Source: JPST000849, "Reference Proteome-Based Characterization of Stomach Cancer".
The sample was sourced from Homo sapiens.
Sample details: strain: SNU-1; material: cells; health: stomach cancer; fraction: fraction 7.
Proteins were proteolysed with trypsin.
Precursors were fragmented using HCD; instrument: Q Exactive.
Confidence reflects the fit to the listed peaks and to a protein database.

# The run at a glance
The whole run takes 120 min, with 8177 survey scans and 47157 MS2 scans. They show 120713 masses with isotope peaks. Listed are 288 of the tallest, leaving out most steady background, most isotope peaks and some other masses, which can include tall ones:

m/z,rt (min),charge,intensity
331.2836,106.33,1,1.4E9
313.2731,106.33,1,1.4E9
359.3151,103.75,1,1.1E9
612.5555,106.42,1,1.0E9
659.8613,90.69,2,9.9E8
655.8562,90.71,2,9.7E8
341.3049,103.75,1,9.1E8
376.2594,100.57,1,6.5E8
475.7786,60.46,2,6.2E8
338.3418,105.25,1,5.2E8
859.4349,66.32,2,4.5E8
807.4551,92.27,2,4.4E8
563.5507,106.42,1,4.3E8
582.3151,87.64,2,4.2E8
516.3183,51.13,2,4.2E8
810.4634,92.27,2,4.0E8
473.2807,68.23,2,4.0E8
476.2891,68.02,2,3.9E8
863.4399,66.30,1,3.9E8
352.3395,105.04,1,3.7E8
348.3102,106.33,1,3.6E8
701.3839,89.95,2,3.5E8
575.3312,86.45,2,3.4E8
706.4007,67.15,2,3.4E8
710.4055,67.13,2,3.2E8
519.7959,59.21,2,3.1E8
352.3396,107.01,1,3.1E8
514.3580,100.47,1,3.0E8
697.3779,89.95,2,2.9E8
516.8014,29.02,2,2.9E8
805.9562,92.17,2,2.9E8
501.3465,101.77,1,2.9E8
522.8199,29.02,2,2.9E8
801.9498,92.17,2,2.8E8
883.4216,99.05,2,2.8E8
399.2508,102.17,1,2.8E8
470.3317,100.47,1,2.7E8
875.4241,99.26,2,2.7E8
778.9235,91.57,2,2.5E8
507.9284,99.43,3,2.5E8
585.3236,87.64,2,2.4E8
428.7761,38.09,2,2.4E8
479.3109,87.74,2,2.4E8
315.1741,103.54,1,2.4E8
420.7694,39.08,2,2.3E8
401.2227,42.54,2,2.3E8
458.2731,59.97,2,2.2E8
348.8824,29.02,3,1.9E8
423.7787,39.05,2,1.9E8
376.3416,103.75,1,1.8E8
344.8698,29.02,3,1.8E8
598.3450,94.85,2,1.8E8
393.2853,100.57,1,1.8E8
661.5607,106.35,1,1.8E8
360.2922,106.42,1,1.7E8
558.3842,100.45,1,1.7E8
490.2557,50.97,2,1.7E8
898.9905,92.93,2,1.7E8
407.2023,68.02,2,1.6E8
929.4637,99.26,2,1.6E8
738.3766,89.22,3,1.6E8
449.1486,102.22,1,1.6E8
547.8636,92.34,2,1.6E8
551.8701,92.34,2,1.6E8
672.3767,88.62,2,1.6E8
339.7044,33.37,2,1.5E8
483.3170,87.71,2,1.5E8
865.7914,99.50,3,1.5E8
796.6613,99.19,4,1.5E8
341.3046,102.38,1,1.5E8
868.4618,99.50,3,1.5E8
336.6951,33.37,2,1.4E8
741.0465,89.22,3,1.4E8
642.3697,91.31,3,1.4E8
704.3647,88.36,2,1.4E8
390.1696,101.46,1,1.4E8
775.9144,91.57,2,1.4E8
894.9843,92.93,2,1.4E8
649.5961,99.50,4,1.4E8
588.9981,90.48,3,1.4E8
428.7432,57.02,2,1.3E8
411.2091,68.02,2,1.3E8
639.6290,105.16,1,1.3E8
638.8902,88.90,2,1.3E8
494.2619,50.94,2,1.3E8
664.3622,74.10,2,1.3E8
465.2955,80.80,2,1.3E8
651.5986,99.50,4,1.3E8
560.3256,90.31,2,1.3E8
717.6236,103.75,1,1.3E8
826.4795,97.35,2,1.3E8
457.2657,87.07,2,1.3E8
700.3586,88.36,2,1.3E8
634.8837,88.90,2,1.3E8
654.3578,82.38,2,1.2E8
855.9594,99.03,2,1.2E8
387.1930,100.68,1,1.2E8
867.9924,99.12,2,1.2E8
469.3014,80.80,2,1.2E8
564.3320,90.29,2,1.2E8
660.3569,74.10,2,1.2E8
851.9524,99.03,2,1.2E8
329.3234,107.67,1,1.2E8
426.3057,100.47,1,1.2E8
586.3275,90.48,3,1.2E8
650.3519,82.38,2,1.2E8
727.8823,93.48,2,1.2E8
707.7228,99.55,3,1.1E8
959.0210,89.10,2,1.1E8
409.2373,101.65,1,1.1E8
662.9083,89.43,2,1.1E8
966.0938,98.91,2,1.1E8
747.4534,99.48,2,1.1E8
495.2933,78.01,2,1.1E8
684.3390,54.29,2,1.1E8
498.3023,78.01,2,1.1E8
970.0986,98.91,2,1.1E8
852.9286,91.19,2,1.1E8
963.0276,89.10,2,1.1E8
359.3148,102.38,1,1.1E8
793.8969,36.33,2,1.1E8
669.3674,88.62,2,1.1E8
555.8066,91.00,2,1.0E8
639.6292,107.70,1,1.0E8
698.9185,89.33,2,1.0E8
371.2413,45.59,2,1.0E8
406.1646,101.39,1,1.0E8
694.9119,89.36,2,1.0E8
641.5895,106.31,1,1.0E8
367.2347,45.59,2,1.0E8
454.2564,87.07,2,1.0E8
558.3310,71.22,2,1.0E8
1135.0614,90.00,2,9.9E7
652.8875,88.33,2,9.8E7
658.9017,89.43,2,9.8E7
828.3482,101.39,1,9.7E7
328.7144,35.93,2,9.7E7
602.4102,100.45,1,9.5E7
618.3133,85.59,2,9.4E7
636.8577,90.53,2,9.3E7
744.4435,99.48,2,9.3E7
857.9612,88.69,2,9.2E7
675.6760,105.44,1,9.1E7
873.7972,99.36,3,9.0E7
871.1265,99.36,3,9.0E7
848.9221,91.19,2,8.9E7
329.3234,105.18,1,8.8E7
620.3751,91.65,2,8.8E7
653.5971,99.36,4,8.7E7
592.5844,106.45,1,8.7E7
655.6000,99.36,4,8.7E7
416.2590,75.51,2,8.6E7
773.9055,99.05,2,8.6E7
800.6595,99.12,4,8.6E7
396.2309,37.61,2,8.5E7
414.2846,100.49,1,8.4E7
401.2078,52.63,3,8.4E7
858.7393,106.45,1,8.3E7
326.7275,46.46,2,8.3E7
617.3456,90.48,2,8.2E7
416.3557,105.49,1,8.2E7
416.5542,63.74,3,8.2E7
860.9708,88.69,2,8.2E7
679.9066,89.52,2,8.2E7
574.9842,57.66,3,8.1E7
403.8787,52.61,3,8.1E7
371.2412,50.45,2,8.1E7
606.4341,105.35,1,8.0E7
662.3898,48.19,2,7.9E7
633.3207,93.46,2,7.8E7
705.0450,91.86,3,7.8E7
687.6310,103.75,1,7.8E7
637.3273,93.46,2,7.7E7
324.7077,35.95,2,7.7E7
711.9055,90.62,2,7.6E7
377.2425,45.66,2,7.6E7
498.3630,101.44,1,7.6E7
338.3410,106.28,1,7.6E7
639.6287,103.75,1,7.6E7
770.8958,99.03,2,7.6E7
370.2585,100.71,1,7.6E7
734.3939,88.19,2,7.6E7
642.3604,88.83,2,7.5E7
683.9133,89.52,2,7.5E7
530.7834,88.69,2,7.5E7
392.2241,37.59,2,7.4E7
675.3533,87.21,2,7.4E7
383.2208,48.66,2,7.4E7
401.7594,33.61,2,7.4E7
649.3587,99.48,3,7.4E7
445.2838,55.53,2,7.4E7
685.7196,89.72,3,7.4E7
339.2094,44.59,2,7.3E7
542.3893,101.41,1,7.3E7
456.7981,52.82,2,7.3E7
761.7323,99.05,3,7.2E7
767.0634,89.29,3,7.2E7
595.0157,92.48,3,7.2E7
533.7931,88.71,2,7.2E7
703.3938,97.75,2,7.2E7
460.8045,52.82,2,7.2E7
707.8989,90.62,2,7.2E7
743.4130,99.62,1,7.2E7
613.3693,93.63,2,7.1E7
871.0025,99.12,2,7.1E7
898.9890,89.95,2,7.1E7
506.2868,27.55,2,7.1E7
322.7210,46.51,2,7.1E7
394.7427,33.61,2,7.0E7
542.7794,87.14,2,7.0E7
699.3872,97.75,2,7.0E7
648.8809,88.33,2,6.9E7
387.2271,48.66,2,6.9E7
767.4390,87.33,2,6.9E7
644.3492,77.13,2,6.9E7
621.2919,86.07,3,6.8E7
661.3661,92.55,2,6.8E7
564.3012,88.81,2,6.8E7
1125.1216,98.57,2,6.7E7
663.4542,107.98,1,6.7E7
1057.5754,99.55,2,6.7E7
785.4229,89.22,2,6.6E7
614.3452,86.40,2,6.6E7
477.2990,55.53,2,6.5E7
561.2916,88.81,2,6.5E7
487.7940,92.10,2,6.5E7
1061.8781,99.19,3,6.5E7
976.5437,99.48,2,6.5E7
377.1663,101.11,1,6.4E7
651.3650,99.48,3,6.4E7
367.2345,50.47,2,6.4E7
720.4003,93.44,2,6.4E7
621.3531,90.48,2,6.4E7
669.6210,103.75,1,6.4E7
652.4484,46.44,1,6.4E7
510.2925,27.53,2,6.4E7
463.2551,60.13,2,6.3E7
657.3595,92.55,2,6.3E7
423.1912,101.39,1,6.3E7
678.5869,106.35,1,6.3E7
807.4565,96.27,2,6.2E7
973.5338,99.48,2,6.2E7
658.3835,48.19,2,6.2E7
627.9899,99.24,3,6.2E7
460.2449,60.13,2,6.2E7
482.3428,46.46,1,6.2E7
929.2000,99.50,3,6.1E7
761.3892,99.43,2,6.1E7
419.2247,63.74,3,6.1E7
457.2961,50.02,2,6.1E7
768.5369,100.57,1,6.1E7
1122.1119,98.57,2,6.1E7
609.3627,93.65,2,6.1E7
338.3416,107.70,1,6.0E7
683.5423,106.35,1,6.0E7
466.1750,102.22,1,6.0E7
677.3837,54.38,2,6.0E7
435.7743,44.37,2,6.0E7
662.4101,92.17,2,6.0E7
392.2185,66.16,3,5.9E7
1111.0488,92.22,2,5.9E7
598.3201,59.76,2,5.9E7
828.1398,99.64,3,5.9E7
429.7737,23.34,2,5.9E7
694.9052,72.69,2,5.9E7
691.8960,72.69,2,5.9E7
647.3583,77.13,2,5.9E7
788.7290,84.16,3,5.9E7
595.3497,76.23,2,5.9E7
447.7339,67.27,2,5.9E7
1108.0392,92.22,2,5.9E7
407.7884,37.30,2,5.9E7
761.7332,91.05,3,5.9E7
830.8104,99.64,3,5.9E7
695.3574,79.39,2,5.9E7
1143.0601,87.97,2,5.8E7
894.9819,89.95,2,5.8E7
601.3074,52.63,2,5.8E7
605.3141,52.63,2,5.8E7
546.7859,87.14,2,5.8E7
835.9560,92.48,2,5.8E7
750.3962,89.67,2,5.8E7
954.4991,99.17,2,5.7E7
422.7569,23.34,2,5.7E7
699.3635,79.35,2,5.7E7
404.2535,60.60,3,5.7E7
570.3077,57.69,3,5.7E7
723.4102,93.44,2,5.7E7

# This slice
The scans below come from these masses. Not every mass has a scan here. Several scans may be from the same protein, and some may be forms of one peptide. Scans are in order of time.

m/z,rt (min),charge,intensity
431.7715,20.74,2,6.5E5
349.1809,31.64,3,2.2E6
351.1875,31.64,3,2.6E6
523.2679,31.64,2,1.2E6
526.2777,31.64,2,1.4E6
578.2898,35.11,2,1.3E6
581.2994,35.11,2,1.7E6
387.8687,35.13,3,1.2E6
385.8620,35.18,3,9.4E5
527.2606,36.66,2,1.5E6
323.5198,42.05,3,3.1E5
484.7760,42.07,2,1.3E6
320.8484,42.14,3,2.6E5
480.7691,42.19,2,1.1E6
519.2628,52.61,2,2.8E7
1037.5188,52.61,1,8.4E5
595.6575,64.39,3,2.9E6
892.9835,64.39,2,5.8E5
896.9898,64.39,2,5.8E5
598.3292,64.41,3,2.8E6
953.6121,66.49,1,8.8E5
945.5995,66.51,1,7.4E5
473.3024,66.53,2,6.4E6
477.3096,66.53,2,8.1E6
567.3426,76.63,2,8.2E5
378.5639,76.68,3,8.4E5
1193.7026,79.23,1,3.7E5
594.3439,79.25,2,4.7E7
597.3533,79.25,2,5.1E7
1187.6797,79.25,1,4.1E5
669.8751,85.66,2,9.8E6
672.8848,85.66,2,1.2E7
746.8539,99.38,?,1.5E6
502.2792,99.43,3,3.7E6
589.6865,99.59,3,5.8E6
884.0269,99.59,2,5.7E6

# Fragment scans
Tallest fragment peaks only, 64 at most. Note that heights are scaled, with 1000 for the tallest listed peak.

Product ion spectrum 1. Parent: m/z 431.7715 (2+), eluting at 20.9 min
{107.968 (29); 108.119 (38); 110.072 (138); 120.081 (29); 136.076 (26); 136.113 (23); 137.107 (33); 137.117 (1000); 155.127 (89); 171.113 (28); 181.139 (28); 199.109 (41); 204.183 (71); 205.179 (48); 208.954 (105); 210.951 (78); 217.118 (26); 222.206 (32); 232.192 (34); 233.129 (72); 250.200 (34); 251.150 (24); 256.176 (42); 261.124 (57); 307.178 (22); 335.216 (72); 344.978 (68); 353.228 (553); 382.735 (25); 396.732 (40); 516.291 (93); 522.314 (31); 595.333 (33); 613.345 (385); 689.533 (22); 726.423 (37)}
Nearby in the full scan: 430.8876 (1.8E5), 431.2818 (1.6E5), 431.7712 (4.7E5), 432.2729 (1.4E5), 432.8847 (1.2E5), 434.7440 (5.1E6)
Potential peptides:
- K(+8)IPYPTK(+8): near certain
Matched peaks: 136.08 = imm. Y; 137.12 = y1-H2O; 155.13 = y1; 171.11 = int PT-CO; 199.11 = int PT; 222.21 = a2; 232.19 = b2-H2O; 233.13 = int PY-CO; 250.20 = b2; 256.18 = y2; 261.12 = int PY; 307.18 = y5^2; 335.22 = y3-H2O; 353.23 = y3; 516.29 = y4; 595.33 = y5-H2O; 613.35 = y5; 726.42 = y6

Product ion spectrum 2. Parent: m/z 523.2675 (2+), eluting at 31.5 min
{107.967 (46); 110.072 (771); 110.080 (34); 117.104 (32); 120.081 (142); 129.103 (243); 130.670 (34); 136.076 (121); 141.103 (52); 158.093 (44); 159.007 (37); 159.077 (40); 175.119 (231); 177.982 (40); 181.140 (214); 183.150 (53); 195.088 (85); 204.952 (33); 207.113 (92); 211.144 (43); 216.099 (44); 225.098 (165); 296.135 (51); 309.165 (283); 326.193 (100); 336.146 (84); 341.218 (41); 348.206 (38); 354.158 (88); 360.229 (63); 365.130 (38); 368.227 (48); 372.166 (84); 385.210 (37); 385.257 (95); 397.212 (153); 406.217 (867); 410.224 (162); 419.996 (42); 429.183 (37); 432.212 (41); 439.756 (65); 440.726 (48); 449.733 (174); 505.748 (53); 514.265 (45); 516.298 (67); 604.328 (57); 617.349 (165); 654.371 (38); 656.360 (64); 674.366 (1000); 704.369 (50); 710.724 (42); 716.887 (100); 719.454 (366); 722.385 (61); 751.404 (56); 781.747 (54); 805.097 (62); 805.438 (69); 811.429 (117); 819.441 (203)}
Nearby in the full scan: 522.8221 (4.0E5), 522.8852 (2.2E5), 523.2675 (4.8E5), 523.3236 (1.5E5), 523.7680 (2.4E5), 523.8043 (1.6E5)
Potential peptides:
- FSHGTMPLR: near certain
Matched peaks: 110.07 = imm. H; 120.08 = imm. F; 158.09 = y1-NH3; 159.08 = int GT; 175.12 = y1; 183.15 = int PL-CO; 195.09 = int HG; 207.11 = a2; 211.14 = int PL; 225.10 = int SH; 296.14 = int HGT; 354.16 = b3-H2O; 368.23 = y3-NH3; 372.17 = b3; 385.26 = y3; 397.21 = y7-H2O^2; 406.22 = y7^2; 429.18 = b4; 440.73 = y8-H2O^2; 449.73 = y8^2; 514.27 = prec-H2O^2; 516.30 = y4; 617.35 = y5; 656.36 = y6-H2O; 674.37 = y6; 811.43 = y7

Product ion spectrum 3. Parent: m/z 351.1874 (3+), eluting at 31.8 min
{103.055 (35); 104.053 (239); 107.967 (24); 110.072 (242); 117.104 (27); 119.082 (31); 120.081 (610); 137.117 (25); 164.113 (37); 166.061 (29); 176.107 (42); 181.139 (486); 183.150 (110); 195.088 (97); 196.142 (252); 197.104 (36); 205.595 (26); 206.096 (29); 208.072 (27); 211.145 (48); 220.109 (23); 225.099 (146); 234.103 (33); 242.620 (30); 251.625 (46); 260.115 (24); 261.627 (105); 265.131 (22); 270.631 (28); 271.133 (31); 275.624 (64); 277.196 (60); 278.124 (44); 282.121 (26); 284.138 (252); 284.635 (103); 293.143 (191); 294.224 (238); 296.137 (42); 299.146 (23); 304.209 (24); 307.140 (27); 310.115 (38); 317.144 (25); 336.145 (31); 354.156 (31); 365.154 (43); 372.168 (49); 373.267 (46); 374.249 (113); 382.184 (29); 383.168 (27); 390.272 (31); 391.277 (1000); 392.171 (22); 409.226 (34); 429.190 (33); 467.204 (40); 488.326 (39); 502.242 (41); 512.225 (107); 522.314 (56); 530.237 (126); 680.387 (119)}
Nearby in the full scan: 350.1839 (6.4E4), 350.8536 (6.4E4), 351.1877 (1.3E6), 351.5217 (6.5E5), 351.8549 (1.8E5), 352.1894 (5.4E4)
Compared with scan 2, this peptide measures about 6.02 Da heavier. Shared peaks include that scan's b3 and b4. Shifted by that mass, divided by the ion's charge: that scan's y1 to 181.14, y3 to 391.28, y4 to 522.31, y6 to 680.39, y7^2 to 409.23.
Potential peptides:
- FSHGTMPLR(+6): near certain
Matched peaks: 104.05 = imm. M; 110.07 = imm. H; 120.08 = imm. F; 164.11 = y1-NH3; 181.14 = y1; 183.15 = int PL-CO; 195.09 = int HG; 196.14 = y3^2; 197.10 = int SH-CO; 211.15 = int PL; 225.10 = int SH; 277.20 = y2-NH3; 278.12 = int HGT-H2O; 282.12 = int SHG; 294.22 = y2; 296.14 = int HGT; 354.16 = b3-H2O; 372.17 = b3; 373.27 = y3-H2O; 374.25 = y3-NH3; 383.17 = int SHGT; 391.28 = y3; 409.23 = y7^2; 429.19 = b4; 502.24 = a5; 512.23 = b5-H2O; 522.31 = y4; 530.24 = b5; 680.39 = y6

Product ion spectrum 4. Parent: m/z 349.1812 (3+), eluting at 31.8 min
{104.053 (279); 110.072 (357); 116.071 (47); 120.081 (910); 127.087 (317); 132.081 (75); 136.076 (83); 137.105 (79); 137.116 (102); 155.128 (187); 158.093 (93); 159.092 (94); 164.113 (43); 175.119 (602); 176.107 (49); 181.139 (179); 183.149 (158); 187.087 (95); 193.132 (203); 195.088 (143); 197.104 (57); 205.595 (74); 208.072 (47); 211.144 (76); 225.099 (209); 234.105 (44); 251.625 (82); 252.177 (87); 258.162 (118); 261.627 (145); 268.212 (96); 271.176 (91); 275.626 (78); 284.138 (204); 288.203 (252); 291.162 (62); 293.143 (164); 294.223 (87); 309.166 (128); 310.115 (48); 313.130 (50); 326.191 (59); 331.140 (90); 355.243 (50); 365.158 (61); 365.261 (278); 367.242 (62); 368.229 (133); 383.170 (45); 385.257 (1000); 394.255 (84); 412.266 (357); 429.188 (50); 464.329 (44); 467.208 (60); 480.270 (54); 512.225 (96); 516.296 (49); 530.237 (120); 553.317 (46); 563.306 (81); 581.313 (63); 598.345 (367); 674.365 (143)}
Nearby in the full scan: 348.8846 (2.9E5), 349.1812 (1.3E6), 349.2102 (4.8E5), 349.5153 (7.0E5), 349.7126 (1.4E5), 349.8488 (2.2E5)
The same neutral mass as scan 2, in a different charge state and at about the same time. Shared peaks include that scan's b4, y1, y3, y4 and y6.
Potential peptides:
- FSHGTMPLR: near certain
Matched peaks: 104.05 = imm. M; 110.07 = imm. H; 120.08 = imm. F; 158.09 = y1-NH3; 175.12 = y1; 183.15 = int PL-CO; 193.13 = y3^2; 195.09 = int HG; 197.10 = int SH-CO; 211.14 = int PL; 225.10 = int SH; 271.18 = y2-NH3; 288.20 = y2; 331.14 = b6^2; 368.23 = y3-NH3; 383.17 = int SHGT; 385.26 = y3; 429.19 = b4; 512.23 = b5-H2O; 516.30 = y4; 530.24 = b5; 674.37 = y6

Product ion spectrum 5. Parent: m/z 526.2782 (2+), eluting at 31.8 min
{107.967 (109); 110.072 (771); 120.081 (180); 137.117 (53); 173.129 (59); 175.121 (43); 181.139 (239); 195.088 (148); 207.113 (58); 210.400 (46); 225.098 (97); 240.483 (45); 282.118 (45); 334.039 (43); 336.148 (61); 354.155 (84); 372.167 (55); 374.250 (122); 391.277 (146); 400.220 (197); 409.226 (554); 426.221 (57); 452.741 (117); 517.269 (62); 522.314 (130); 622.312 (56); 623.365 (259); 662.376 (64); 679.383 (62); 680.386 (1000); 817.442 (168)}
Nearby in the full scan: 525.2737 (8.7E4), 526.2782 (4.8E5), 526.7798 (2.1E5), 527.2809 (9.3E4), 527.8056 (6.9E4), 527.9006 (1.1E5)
Same neutral mass as scan 3, in a different charge state and at about the same time. Shared peaks include that scan's b3, y1, y3, y4, y6 and y7^2.
Potential peptides:
- FSHGTMPLR(+6): near certain
Matched peaks: 110.07 = imm. H; 120.08 = imm. F; 181.14 = y1; 195.09 = int HG; 207.11 = a2; 225.10 = int SH; 282.12 = int SHG; 354.16 = b3-H2O; 372.17 = b3; 374.25 = y3-NH3; 391.28 = y3; 400.22 = y7-H2O^2; 409.23 = y7^2; 452.74 = y8^2; 517.27 = prec-H2O^2; 522.31 = y4; 623.37 = y5; 662.38 = y6-H2O; 680.39 = y6; 817.44 = y7

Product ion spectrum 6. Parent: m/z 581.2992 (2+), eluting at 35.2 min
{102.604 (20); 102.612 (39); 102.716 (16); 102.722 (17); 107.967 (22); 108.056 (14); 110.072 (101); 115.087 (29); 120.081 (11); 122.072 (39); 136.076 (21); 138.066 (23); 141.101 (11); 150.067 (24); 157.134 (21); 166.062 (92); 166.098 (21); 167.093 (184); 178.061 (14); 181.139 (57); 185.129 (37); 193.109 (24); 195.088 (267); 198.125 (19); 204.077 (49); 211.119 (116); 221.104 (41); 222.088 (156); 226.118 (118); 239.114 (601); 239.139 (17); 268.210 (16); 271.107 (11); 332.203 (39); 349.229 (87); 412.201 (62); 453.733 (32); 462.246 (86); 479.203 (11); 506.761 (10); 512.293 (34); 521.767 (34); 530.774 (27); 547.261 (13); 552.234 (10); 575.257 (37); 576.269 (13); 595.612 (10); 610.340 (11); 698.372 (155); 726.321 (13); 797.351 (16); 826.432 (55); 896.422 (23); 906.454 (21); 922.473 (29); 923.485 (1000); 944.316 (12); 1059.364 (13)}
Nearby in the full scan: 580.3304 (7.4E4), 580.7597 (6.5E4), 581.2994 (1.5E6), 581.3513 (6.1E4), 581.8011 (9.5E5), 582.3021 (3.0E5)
Potential peptides:
- THPQWYPAR(+6): near certain
Matched peaks: 110.07 = imm. H; 136.08 = imm. Y; 181.14 = y1; 198.13 = int PQ-CO; 211.12 = a2; 221.10 = b2-H2O; 226.12 = int PQ; 239.11 = b2; 332.20 = y3-NH3; 349.23 = y3; 412.20 = int PQW; 453.73 = y7-NH3^2; 462.25 = y7^2; 512.29 = y4; 530.77 = y8^2; 698.37 = y5; 826.43 = y6; 906.45 = y7-NH3; 923.49 = y7

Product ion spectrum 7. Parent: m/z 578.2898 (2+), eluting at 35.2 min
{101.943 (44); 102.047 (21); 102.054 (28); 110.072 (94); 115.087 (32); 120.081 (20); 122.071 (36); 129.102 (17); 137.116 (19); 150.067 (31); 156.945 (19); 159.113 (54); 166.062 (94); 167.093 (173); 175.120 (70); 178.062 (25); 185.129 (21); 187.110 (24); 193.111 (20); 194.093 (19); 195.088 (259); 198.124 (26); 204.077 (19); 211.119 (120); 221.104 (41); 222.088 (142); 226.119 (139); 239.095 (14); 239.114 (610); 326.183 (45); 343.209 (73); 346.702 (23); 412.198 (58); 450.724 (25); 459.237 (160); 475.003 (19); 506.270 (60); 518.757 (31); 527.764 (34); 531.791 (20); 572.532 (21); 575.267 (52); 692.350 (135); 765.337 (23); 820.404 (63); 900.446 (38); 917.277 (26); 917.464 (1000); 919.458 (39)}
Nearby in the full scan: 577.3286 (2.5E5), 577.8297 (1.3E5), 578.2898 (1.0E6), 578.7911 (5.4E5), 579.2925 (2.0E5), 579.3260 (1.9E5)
Relative to scan 6, this peptide measures about 6.02 Da lighter. Shared peaks include that scan's b2. Shifted by that mass: scan 6's y1 to 175.12, y3 to 343.21, y4 to 506.27, y5 to 692.35, y6 to 820.40.
Potential peptides:
- THPQWYPAR: near certain
Matched peaks: 110.07 = imm. H; 175.12 = y1; 198.12 = int PQ-CO; 211.12 = a2; 221.10 = b2-H2O; 226.12 = int PQ; 239.11 = b2; 326.18 = y3-NH3; 343.21 = y3; 412.20 = int PQW; 450.72 = y7-NH3^2; 459.24 = y7^2; 506.27 = y4; 527.76 = y8^2; 692.35 = y5; 820.40 = y6; 900.45 = y7-NH3; 917.46 = y7

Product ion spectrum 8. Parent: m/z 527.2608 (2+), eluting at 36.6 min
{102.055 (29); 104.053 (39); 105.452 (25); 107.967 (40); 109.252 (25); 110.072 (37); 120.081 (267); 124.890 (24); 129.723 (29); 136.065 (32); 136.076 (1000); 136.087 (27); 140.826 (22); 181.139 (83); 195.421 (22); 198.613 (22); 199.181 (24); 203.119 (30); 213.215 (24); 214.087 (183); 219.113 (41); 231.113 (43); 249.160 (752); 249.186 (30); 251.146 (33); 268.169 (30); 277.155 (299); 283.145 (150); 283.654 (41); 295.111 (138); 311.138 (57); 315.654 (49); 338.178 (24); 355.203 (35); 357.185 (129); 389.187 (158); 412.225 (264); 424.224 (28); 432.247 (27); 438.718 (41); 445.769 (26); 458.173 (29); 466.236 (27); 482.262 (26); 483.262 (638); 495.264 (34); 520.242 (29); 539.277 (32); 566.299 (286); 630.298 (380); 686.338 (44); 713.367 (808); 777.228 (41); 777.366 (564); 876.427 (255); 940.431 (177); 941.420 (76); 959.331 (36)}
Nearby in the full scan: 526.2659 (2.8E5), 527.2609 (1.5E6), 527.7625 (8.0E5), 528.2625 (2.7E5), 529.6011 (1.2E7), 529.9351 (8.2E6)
Potential peptides:
- IYFM(ox)AGSSR(+6): near certain
Matched peaks: 104.05 = imm. M; 120.08 = imm. F; 136.08 = imm. Y; 181.14 = y1; 249.16 = a2; 251.15 = y2-NH3; 268.17 = y2; 277.16 = b2; 283.15 = int YF-CO; 283.65 = y6-CH4SO^2; 295.11 = int FM(ox); 311.14 = int YF; 315.65 = y6^2; 338.18 = y3-NH3; 355.20 = y3; 357.19 = y7-CH4SO^2; 389.19 = y7^2; 412.23 = y4; 424.22 = b3; 458.17 = int YFM(ox); 466.24 = y5-NH3; 483.26 = y5; 495.26 = prec-CH4SO^2; 566.30 = y6-CH4SO; 630.30 = y6; 713.37 = y7-CH4SO; 777.37 = y7; 876.43 = y8-CH4SO; 940.43 = y8

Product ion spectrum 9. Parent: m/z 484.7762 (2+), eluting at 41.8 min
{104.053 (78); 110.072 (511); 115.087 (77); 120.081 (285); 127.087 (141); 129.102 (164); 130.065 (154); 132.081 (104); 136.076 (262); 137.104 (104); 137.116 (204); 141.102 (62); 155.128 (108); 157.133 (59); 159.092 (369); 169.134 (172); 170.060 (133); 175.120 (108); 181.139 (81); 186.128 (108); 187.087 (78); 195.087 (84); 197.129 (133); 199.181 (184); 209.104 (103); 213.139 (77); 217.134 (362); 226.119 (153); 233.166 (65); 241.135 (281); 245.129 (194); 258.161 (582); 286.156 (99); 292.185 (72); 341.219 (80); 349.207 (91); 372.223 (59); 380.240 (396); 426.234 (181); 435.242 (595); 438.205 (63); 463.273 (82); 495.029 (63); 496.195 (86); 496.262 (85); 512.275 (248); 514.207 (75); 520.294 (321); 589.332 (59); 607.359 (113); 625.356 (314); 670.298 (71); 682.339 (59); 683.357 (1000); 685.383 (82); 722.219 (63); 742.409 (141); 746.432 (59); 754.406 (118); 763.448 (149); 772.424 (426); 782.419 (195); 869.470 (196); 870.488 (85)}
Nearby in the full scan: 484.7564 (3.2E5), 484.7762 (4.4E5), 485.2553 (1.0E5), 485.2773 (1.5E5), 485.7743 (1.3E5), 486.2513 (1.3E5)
Potential peptides:
- VPFIYGHK(+8): near certain
Matched peaks: 110.07 = imm. H; 120.08 = imm. F; 136.08 = imm. Y; 137.12 = y1-H2O; 155.13 = y1; 169.13 = a2; 197.13 = b2; 292.19 = y2; 349.21 = y3; 435.24 = y7^2; 512.28 = y4; 625.36 = y5; 772.42 = y6; 869.47 = y7

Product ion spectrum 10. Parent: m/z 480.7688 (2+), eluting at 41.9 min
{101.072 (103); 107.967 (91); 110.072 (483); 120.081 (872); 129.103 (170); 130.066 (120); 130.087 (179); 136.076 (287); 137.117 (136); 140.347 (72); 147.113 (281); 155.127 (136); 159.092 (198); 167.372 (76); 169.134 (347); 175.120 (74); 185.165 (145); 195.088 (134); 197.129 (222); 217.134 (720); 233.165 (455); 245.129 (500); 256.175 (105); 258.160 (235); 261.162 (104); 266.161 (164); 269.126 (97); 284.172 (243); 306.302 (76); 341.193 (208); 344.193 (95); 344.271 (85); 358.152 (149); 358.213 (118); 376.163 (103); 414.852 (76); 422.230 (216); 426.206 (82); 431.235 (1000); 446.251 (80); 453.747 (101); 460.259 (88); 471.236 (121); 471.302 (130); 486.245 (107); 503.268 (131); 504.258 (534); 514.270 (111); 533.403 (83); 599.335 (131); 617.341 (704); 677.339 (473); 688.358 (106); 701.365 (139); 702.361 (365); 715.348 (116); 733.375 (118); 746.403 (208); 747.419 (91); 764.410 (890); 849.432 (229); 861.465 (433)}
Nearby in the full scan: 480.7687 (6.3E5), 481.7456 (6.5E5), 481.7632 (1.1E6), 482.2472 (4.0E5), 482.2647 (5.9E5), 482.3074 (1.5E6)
Relative to scan 9, the neutral mass is about 8.01 Da lighter. Recurring here: scan 9's b2. Shifted by that mass: that scan's y1 to 147.11, y2 to 284.17, y3 to 341.19, y4 to 504.26, y5 to 617.34.
Potential peptides:
- VPFIYGHK: near certain
Matched peaks: 110.07 = imm. H; 120.08 = imm. F; 129.10 = y1-H2O; 130.09 = y1-NH3; 136.08 = imm. Y; 147.11 = y1; 169.13 = a2; 195.09 = int GH; 197.13 = b2; 217.13 = int PF-CO; 233.17 = int FI-CO; 245.13 = int PF; 261.16 = int FI; 266.16 = y2-H2O; 284.17 = y2; 341.19 = y3; 344.19 = b3; 358.15 = int YGH; 358.21 = int PFI; 431.24 = y7^2; 471.24 = int IYGH; 486.25 = y4-H2O; 504.26 = y4; 617.34 = y5; 764.41 = y6; 861.47 = y7

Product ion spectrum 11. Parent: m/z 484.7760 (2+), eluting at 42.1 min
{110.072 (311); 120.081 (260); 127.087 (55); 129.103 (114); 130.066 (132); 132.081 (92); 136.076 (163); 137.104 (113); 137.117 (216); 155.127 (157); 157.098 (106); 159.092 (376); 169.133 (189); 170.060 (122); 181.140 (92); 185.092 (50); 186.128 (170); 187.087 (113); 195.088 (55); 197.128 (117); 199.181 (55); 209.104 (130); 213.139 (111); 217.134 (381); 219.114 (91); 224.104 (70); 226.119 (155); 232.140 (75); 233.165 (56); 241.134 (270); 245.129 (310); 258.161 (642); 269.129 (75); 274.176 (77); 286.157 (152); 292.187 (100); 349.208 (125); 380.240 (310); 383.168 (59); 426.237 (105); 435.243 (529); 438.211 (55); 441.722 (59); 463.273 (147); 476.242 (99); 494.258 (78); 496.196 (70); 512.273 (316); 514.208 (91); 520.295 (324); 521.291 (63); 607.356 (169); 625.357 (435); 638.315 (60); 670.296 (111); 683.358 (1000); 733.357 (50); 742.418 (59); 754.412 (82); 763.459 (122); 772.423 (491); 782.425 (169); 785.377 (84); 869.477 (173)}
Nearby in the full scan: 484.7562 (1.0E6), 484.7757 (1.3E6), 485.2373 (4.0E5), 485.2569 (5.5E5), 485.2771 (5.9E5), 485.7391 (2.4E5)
The same precursor as scan 9 and at about the same time. Recurring here: scan 9's y1, y2, y3, y4, y5, y6, y7 and y7^2.
Potential peptides:
- VPFIYGHK(+8): near certain
Matched peaks: 110.07 = imm. H; 120.08 = imm. F; 136.08 = imm. Y; 137.12 = y1-H2O; 155.13 = y1; 169.13 = a2; 197.13 = b2; 274.18 = y2-H2O; 292.19 = y2; 349.21 = y3; 435.24 = y7^2; 512.27 = y4; 625.36 = y5; 772.42 = y6; 869.48 = y7

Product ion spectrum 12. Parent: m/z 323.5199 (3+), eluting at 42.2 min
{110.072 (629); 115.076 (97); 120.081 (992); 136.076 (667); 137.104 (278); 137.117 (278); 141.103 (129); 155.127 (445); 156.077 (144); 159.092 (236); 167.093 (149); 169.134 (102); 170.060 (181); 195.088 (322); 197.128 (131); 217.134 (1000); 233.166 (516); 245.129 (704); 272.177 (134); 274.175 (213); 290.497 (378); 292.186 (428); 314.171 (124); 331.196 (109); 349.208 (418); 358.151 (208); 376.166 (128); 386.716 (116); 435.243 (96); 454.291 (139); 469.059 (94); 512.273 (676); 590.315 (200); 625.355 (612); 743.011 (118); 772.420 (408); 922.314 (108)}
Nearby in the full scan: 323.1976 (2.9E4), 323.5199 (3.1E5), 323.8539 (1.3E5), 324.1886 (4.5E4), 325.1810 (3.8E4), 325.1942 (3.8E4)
Same neutral mass as scan 9, in a different charge state and at about the same time. Recurring here: scan 9's b2, y1, y2, y3, y4, y5, y6 and y7^2.
Potential peptides:
- VPFIYGHK(+8): near certain
Matched peaks: 110.07 = imm. H; 120.08 = imm. F; 136.08 = imm. Y; 137.12 = y1-H2O; 155.13 = y1; 167.09 = int GH-CO; 169.13 = a2; 195.09 = int GH; 197.13 = b2; 217.13 = int PF-CO; 245.13 = int PF; 274.18 = y2-H2O; 290.50 = y7^3; 292.19 = y2; 331.20 = y3-H2O; 349.21 = y3; 358.15 = int YGH; 386.72 = y6^2; 435.24 = y7^2; 512.27 = y4; 625.36 = y5; 772.42 = y6

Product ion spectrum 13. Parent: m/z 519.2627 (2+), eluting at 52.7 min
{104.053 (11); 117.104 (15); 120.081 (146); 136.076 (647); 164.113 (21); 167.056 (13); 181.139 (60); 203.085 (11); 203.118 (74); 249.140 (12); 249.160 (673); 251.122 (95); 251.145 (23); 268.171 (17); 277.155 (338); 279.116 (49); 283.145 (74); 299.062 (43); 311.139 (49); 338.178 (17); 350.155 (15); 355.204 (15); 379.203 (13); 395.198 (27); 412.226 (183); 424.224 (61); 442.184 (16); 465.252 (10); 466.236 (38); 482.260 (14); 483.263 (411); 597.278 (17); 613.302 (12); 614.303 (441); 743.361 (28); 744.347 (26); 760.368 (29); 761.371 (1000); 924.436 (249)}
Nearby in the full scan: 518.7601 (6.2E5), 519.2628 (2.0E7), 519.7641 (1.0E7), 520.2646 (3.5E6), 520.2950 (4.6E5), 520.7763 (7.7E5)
Against scan 8, the neutral mass is about 16.00 Da lighter. Recurring here: that scan's b2, b3, y1, y2, y3, y4 and y5. Shifted by that mass: that scan's y6 to 614.30, y7 to 761.37, y8 to 924.44.
Potential peptides:
- IYFMAGSSR(+6): near certain
Matched peaks: 104.05 = imm. M; 120.08 = imm. F; 136.08 = imm. Y; 164.11 = y1-NH3; 181.14 = y1; 203.09 = int MA; 249.16 = a2; 251.12 = int FM-CO; 251.15 = y2-NH3; 268.17 = y2; 277.16 = b2; 279.12 = int FM; 283.15 = int YF-CO; 311.14 = int YF; 338.18 = y3-NH3; 350.16 = int FMA; 355.20 = y3; 395.20 = y4-NH3; 412.23 = y4; 424.22 = b3; 442.18 = int YFM; 465.25 = y5-H2O; 466.24 = y5-NH3; 483.26 = y5; 597.28 = y6-NH3; 614.30 = y6; 743.36 = y7-H2O; 744.35 = y7-NH3; 761.37 = y7; 924.44 = y8

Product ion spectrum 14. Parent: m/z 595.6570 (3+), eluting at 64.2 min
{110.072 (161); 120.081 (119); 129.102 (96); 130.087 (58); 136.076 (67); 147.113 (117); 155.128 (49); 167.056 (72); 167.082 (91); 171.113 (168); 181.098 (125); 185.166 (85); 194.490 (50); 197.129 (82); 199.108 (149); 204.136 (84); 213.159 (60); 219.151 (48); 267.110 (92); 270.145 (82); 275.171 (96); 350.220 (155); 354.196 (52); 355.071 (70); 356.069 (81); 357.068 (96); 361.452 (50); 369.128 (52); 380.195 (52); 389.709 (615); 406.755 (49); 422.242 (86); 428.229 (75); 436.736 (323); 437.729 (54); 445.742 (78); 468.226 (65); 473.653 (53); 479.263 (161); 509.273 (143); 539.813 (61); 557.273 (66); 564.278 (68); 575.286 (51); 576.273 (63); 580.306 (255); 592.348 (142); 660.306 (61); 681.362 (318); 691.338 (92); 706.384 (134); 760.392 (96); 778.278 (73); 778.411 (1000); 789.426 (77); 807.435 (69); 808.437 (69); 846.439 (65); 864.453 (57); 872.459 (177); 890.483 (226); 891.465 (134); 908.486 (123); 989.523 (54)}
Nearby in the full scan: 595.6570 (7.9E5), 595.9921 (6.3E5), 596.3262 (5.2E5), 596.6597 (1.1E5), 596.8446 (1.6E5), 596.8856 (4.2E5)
Potential peptides:
- IVHELNTTVPTASFAGK: near certain
Matched peaks: 110.07 = imm. H; 120.08 = imm. F; 129.10 = y1-H2O; 130.09 = y1-NH3; 147.11 = y1; 171.11 = int PT-CO; 181.10 = int PT-H2O; 185.17 = a2; 197.13 = int VP; 199.11 = int PT; 204.14 = y2; 213.16 = b2; 267.11 = int HE; 270.15 = int PTA; 275.17 = y3; 350.22 = b3; 380.20 = int HEL; 389.71 = y8^2; 422.24 = y4; 445.74 = b8-H2O^2; 479.26 = b4; 509.27 = y5; 575.29 = int PTASFA; 580.31 = y6; 592.35 = b5; 681.36 = y7; 706.38 = b6; 760.39 = y8-H2O; 778.41 = y8; 789.43 = b7-H2O; 807.44 = b7; 808.44 = b7 13C; 890.48 = b8-H2O; 891.47 = b8-NH3; 908.49 = b8

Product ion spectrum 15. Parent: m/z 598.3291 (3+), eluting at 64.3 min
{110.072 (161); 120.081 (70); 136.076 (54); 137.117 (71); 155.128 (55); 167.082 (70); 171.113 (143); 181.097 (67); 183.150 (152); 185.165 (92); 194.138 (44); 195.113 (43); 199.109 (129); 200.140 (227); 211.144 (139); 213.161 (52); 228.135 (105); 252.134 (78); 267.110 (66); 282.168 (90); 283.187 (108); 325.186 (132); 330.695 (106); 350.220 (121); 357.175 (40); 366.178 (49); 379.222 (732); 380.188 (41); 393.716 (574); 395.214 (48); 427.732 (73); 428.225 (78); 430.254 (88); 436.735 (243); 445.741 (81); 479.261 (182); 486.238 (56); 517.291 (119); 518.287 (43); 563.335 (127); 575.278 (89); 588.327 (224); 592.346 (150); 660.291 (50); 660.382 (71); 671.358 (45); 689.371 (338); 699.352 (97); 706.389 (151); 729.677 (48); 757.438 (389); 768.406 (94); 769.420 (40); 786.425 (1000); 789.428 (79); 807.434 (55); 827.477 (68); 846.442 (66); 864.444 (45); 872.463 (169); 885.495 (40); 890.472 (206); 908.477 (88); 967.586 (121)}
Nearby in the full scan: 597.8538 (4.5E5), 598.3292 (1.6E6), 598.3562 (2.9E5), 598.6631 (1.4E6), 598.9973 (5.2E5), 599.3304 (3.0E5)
Against scan 14, this peptide measures about 8.02 Da heavier. Recurring here: that scan's b2, b3, b4, b5, b6, b7 and b8. Moved by the same mass: scan 14's y1 to 155.13, y3 to 283.19, y4 to 430.25, y5 to 517.29, y6 to 588.33.
Potential peptides:
- IVHELNTTVPTASFAGK(+8): near certain
Matched peaks: 110.07 = imm. H; 120.08 = imm. F; 137.12 = y1-H2O; 155.13 = y1; 171.11 = int PT-CO; 181.10 = int PT-H2O; 185.17 = a2; 194.14 = y2-H2O; 199.11 = int PT; 200.14 = int LN-CO; 213.16 = b2; 228.14 = int LN; 267.11 = int HE; 283.19 = y3; 350.22 = b3; 357.18 = int ELN; 366.18 = int VHE; 393.72 = y8^2; 395.21 = b7-H2O^2; 430.25 = y4; 445.74 = b8-H2O^2; 479.26 = b4; 517.29 = y5; 588.33 = y6; 592.35 = b5; 671.36 = y7-H2O; 689.37 = y7; 706.39 = b6; 786.43 = y8; 789.43 = b7-H2O; 807.43 = b7; 885.50 = y9; 890.47 = b8-H2O; 908.48 = b8

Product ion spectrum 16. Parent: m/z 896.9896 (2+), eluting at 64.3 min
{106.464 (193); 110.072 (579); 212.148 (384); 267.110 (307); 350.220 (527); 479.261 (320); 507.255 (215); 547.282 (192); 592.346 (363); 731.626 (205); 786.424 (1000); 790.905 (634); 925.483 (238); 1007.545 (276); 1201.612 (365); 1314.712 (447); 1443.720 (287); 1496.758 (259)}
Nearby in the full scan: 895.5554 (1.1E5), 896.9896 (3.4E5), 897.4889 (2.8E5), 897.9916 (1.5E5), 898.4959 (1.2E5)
The same neutral mass as scan 15, at another charge and at about the same time. Recurring here: scan 15's b3, b4, b5 and y8.
Potential peptides:
- IVHELNTTVPTASFAGK(+8): very likely
Matched peaks: 110.07 = imm. H; 212.15 = y2; 267.11 = int HE; 350.22 = b3; 479.26 = b4; 592.35 = b5; 786.42 = y8; 790.91 = y15^2; 1007.55 = b9; 1201.61 = y12; 1314.71 = y13

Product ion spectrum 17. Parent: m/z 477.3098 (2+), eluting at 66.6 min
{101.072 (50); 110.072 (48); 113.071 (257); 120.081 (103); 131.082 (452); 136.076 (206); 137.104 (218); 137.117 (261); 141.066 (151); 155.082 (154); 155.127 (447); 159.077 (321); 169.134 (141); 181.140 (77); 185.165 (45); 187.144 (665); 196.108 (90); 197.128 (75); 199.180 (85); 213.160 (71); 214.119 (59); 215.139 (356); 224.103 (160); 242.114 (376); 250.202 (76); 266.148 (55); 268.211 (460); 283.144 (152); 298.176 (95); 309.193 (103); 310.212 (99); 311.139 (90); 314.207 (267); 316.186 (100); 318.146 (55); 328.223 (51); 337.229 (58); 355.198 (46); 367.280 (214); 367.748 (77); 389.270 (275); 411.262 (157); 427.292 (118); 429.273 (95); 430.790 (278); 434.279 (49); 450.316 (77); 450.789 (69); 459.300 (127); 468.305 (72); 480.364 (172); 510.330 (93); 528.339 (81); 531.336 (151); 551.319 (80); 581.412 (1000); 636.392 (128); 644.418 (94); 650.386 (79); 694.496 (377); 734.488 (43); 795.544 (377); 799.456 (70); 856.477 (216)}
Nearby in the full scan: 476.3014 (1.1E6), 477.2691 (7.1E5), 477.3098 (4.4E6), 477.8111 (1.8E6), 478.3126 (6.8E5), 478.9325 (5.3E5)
Potential peptides:
- GTTITLVLK(+8): near certain
Matched peaks: 131.08 = a2; 137.12 = y1-H2O; 141.07 = b2-H2O; 155.13 = y1; 159.08 = b2; 185.17 = int LV-CO; 187.14 = int TI-CO; 197.13 = int TI-H2O; 213.16 = int LV; 215.14 = int TI; 242.11 = b3-H2O; 250.20 = y2-H2O; 268.21 = y2; 298.18 = int TTI-H2O; 310.21 = int ITL-H2O; 314.21 = int TLV; 316.19 = int TTI; 328.22 = int ITL; 355.20 = b4-H2O; 367.28 = y3; 389.27 = y7-H2O^2; 427.29 = int ITLV; 429.27 = int TITL; 468.31 = prec-H2O^2; 480.36 = y4; 581.41 = y5; 694.50 = y6; 795.54 = y7

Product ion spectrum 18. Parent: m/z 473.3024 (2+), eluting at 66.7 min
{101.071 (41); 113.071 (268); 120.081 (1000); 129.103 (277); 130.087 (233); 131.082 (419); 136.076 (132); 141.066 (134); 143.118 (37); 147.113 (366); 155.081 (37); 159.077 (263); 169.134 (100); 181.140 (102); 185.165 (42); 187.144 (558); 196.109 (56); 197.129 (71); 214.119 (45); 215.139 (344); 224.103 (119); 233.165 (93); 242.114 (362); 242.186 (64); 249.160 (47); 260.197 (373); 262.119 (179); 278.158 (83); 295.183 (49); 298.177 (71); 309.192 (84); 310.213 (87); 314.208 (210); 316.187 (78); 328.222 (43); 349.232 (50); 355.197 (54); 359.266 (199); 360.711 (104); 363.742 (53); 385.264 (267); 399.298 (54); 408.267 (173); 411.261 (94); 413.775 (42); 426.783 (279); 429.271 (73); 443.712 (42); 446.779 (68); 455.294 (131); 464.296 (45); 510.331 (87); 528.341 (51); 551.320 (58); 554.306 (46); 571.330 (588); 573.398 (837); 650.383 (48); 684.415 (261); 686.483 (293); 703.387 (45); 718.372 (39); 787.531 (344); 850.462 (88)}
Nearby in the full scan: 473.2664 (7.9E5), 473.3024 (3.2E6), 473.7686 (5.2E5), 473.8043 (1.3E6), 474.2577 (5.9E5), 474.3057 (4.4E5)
Relative to scan 17, the neutral mass is about 8.01 Da lighter. Recurring here: scan 17's b2. Shifted by that mass: scan 17's y1 to 147.11, y2 to 260.20, y3 to 359.27, y5 to 573.40, y6 to 686.48.
Potential peptides:
- GTTITLVLK: near certain
Matched peaks: 129.10 = y1-H2O; 130.09 = y1-NH3; 131.08 = a2; 141.07 = b2-H2O; 147.11 = y1; 159.08 = b2; 242.11 = b3-H2O; 242.19 = y2-H2O; 260.20 = y2; 298.18 = int TTI-H2O; 310.21 = int ITL-H2O; 314.21 = int TLV; 316.19 = int TTI; 328.22 = int ITL; 355.20 = b4-H2O; 359.27 = y3; 385.26 = y7-H2O^2; 429.27 = int TITL; 464.30 = prec-H2O^2; 573.40 = y5; 686.48 = y6; 787.53 = y7

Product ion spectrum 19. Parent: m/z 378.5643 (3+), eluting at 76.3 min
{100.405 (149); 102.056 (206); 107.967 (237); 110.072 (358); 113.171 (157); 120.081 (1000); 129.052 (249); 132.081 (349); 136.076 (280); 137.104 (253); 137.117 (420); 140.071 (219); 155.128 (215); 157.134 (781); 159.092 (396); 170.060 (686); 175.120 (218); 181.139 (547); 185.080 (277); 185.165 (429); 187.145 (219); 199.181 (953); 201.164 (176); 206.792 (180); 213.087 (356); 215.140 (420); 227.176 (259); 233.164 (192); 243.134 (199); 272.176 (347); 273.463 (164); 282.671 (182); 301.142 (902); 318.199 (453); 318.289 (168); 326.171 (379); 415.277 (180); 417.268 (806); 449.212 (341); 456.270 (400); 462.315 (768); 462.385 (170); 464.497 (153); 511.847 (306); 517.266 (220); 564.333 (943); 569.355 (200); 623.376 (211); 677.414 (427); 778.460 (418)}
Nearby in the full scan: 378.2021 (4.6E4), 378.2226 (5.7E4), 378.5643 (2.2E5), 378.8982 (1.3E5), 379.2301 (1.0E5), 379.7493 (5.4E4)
Potential peptides:
- LLETLFVHR(+6): near certain
Matched peaks: 102.06 = imm. E; 110.07 = imm. H; 120.08 = imm. F; 181.14 = y1; 199.18 = a2; 227.18 = b2; 282.67 = y4^2; 318.20 = y2; 417.27 = y3; 564.33 = y4; 677.41 = y5; 778.46 = y6

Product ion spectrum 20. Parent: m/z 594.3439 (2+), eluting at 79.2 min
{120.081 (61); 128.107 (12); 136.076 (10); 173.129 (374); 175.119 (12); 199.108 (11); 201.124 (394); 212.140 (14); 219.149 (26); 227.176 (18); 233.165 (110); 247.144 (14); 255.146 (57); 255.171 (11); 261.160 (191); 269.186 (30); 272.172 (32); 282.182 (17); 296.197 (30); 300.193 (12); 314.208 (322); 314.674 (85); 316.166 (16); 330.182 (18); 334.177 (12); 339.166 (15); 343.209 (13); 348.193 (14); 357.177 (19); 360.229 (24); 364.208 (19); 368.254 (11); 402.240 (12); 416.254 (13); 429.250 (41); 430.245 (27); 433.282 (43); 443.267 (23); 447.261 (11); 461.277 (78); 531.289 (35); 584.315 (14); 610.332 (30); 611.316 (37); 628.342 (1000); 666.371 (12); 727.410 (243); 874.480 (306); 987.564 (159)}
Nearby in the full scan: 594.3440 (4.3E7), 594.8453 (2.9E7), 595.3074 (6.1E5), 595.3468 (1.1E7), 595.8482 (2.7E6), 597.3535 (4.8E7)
Potential peptides:
- SILFVPTSAPR: near certain
Matched peaks: 120.08 = imm. F; 173.13 = a2; 175.12 = y1; 199.11 = int PT; 201.12 = b2; 219.15 = int FV-CO; 227.18 = int IL; 233.17 = int LF-CO; 247.14 = int FV; 255.15 = y2-NH3; 261.16 = int LF; 272.17 = y2; 296.20 = b3-H2O; 314.21 = b3; 314.67 = y6^2; 343.21 = y3; 357.18 = int PTSA; 360.23 = int LFV; 364.21 = y7^2; 430.25 = y4; 433.28 = a4; 443.27 = b4-H2O; 461.28 = b4; 531.29 = y5; 610.33 = y6-H2O; 611.32 = y6-NH3; 628.34 = y6; 727.41 = y7; 874.48 = y8; 987.56 = y9

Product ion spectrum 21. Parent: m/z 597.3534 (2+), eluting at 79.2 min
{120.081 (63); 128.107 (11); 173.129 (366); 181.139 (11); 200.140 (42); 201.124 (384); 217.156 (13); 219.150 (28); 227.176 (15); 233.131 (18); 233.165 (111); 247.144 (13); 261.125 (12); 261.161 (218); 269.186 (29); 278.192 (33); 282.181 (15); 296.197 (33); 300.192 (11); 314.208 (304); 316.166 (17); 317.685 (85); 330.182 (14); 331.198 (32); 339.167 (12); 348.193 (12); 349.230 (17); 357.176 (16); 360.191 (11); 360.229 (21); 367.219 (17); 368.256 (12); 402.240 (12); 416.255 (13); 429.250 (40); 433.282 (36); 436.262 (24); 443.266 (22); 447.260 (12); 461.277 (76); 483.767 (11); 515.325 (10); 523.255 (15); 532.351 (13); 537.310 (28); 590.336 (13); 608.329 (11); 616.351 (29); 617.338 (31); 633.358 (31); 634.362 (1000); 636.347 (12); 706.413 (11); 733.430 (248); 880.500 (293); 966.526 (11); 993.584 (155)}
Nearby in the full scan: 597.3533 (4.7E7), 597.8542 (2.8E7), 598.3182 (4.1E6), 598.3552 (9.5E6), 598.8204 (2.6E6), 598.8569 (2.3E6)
Compared with scan 20, this peptide measures about 6.02 Da heavier. The peaks in common include scan 20's b2, b3 and b4. Shifted by that mass: scan 20's y1 to 181.14, y2 to 278.19, y3 to 349.23, y4 to 436.26, y5 to 537.31.
Potential peptides:
- SILFVPTSAPR(+6): near certain
Matched peaks: 120.08 = imm. F; 173.13 = a2; 181.14 = y1; 201.12 = b2; 219.15 = int FV-CO; 227.18 = int IL; 233.17 = int LF-CO; 247.14 = int FV; 261.16 = int LF; 278.19 = y2; 296.20 = b3-H2O; 314.21 = b3; 317.69 = y6^2; 349.23 = y3; 357.18 = int PTSA; 360.23 = int LFV; 367.22 = y7^2; 433.28 = a4; 436.26 = y4; 443.27 = b4-H2O; 461.28 = b4; 537.31 = y5; 616.35 = y6-H2O; 617.34 = y6-NH3; 634.36 = y6; 733.43 = y7; 880.50 = y8; 993.58 = y9

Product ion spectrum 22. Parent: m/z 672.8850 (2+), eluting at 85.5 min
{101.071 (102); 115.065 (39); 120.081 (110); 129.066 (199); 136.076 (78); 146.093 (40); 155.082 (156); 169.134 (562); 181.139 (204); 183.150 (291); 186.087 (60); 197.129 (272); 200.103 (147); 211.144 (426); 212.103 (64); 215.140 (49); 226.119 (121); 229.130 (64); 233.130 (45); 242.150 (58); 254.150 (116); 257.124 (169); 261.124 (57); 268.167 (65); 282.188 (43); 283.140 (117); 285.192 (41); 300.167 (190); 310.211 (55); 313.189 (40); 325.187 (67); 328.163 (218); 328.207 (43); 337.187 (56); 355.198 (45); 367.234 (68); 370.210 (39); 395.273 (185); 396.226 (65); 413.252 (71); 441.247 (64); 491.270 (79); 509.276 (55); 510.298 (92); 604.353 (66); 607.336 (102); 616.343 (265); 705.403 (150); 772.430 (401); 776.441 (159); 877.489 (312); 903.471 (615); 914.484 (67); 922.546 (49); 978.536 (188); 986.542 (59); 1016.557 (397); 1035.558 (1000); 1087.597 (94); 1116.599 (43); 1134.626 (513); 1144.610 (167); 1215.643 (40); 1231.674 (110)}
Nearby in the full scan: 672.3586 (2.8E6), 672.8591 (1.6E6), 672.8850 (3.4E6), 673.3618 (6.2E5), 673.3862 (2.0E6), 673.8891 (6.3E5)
Potential peptides:
- LPVGTTATLYFR(+6): near certain
Matched peaks: 120.08 = imm. F; 136.08 = imm. Y; 169.13 = int PV-CO; 181.14 = y1; 183.15 = a2; 197.13 = int PV; 211.14 = b2; 215.14 = int TL; 254.15 = int PVG; 310.21 = b3; 328.21 = y2; 355.20 = int PVGT; 367.23 = b4; 491.27 = y3; 509.28 = y9-H2O^2; 604.35 = y4; 607.34 = y11-H2O^2; 616.34 = y11^2; 705.40 = y5; 776.44 = y6; 877.49 = y7; 978.54 = y8; 1035.56 = y9; 1134.63 = y10; 1231.67 = y11

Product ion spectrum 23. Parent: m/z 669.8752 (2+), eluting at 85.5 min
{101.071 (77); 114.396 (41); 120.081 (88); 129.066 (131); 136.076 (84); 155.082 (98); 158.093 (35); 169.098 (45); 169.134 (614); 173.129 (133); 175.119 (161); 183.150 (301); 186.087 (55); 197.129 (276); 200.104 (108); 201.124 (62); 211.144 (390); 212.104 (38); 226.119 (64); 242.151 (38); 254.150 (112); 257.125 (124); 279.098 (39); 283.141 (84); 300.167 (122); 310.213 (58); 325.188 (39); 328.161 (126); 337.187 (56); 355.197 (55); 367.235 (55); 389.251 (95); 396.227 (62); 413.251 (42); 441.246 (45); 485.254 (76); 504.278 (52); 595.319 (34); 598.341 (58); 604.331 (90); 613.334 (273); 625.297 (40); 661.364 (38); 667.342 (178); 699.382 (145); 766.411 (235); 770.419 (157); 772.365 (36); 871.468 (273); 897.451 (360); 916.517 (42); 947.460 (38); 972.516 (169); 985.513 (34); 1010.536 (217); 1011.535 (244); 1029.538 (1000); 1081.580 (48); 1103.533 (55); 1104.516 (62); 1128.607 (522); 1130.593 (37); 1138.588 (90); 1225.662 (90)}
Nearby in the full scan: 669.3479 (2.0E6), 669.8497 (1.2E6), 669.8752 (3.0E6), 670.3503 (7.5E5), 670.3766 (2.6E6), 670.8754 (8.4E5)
Relative to scan 22, the neutral mass is about 6.02 Da lighter. Recurring here: scan 22's b2, b3 and b4. Moved by the same mass: that scan's y1 to 175.12, y3 to 485.25, y4 to 598.34, y5 to 699.38, y6 to 770.42.
Potential peptides:
- LPVGTTATLYFR: near certain
Matched peaks: 120.08 = imm. F; 136.08 = imm. Y; 158.09 = y1-NH3; 169.13 = int PV-CO; 175.12 = y1; 183.15 = a2; 197.13 = int PV; 211.14 = b2; 254.15 = int PVG; 310.21 = b3; 355.20 = int PVGT; 367.24 = b4; 485.25 = y3; 598.34 = y4; 604.33 = y11-H2O^2; 613.33 = y11^2; 661.36 = prec-NH3^2; 699.38 = y5; 770.42 = y6; 871.47 = y7; 972.52 = y8; 1011.54 = y9-H2O; 1029.54 = y9; 1128.61 = y10; 1225.66 = y11

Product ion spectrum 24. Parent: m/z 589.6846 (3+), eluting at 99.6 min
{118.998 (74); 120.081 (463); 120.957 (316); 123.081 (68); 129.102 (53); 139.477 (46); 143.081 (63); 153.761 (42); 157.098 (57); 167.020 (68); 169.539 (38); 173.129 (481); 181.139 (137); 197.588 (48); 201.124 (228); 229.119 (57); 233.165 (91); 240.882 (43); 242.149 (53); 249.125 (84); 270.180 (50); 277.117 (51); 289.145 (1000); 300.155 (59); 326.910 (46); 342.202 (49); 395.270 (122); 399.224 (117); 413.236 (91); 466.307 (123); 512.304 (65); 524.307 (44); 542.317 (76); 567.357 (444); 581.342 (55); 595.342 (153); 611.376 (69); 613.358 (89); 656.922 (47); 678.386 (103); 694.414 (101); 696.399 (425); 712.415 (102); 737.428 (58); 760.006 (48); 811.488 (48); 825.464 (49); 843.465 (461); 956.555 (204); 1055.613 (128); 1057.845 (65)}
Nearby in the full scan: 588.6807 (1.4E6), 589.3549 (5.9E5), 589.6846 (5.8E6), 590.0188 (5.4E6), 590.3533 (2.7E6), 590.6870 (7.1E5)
Potential peptides:
- TVLDLAVVLFETATLR(+6): near certain
Matched peaks: 120.08 = imm. F; 173.13 = a2; 181.14 = y1; 201.12 = b2; 229.12 = int LD; 249.13 = int FE-CO; 270.18 = int AVV; 277.12 = int FE; 300.16 = int DLA; 342.20 = int LDL; 395.27 = y3; 399.22 = int DLAV; 413.24 = y7-H2O^2; 466.31 = y4; 524.31 = b5-H2O; 542.32 = b5; 567.36 = y5; 595.34 = b6-H2O; 613.36 = b6; 678.39 = y6-H2O; 694.41 = b7-H2O; 696.40 = y6; 712.42 = b7; 811.49 = b8; 825.46 = y7-H2O; 843.47 = y7; 956.56 = y8; 1055.61 = y9

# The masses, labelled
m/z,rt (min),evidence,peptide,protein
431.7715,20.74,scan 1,K(+8)IPYPTK(+8),TECR
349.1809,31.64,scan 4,FSHGTMPLR,TECR
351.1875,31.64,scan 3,FSHGTMPLR(+6),TECR
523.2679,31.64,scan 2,FSHGTMPLR,TECR
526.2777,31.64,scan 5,FSHGTMPLR(+6),TECR
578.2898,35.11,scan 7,THPQWYPAR,TECR
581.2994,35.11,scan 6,THPQWYPAR(+6),TECR
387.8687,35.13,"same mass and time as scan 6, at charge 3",THPQWYPAR(+6),TECR
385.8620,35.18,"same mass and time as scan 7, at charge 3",THPQWYPAR,TECR
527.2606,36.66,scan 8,IYFM(ox)AGSSR(+6),HSP90B1
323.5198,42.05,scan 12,VPFIYGHK(+8),TECR
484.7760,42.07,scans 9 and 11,VPFIYGHK(+8),TECR
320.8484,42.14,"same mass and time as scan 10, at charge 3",VPFIYGHK,TECR
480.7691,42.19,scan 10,VPFIYGHK,TECR
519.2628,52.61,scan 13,IYFMAGSSR(+6),HSP90B1
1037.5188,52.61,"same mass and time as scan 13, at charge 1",IYFMAGSSR(+6),HSP90B1
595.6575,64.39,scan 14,IVHELNTTVPTASFAGK,MIX23
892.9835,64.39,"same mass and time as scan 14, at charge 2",IVHELNTTVPTASFAGK,MIX23
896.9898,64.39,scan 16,IVHELNTTVPTASFAGK(+8),MIX23
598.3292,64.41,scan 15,IVHELNTTVPTASFAGK(+8),MIX23
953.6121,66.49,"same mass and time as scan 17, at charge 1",GTTITLVLK(+8),HSP90B1
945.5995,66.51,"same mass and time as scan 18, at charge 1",GTTITLVLK,HSP90B1
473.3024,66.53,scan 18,GTTITLVLK,HSP90B1
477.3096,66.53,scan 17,GTTITLVLK(+8),HSP90B1
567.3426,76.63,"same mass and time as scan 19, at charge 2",LLETLFVHR(+6),TECR
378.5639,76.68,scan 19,LLETLFVHR(+6),TECR
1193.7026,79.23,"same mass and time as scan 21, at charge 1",SILFVPTSAPR(+6),HSP90B1
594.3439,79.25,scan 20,SILFVPTSAPR,HSP90B1
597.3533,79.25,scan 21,SILFVPTSAPR(+6),HSP90B1
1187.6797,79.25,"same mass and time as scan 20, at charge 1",SILFVPTSAPR,HSP90B1
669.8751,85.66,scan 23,LPVGTTATLYFR,TECR
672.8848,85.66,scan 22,LPVGTTATLYFR(+6),TECR
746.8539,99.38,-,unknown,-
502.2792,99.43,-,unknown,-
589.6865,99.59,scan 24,TVLDLAVVLFETATLR(+6),HSP90B1
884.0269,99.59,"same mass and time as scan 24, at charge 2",TVLDLAVVLFETATLR(+6),HSP90B1

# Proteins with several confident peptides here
- Scans 1, 2, 3, 4, 5, 6, 7, 9, 10, 11, 12, 19, 22 and 23: 6 peptides of Very-long-chain enoyl-CoA reductase (TECR, Q9NZ01). These scans cover residues 39-47, 68-79, 109-116, 142-159 and 227-233 of its 308 residues.
- Scans 8, 13, 17, 18, 20, 21 and 24: 4 peptides of Endoplasmin (HSP90B1, P14625). These scans cover residues 244-252, 385-395, 538-546 and 709-724 of its 803 residues.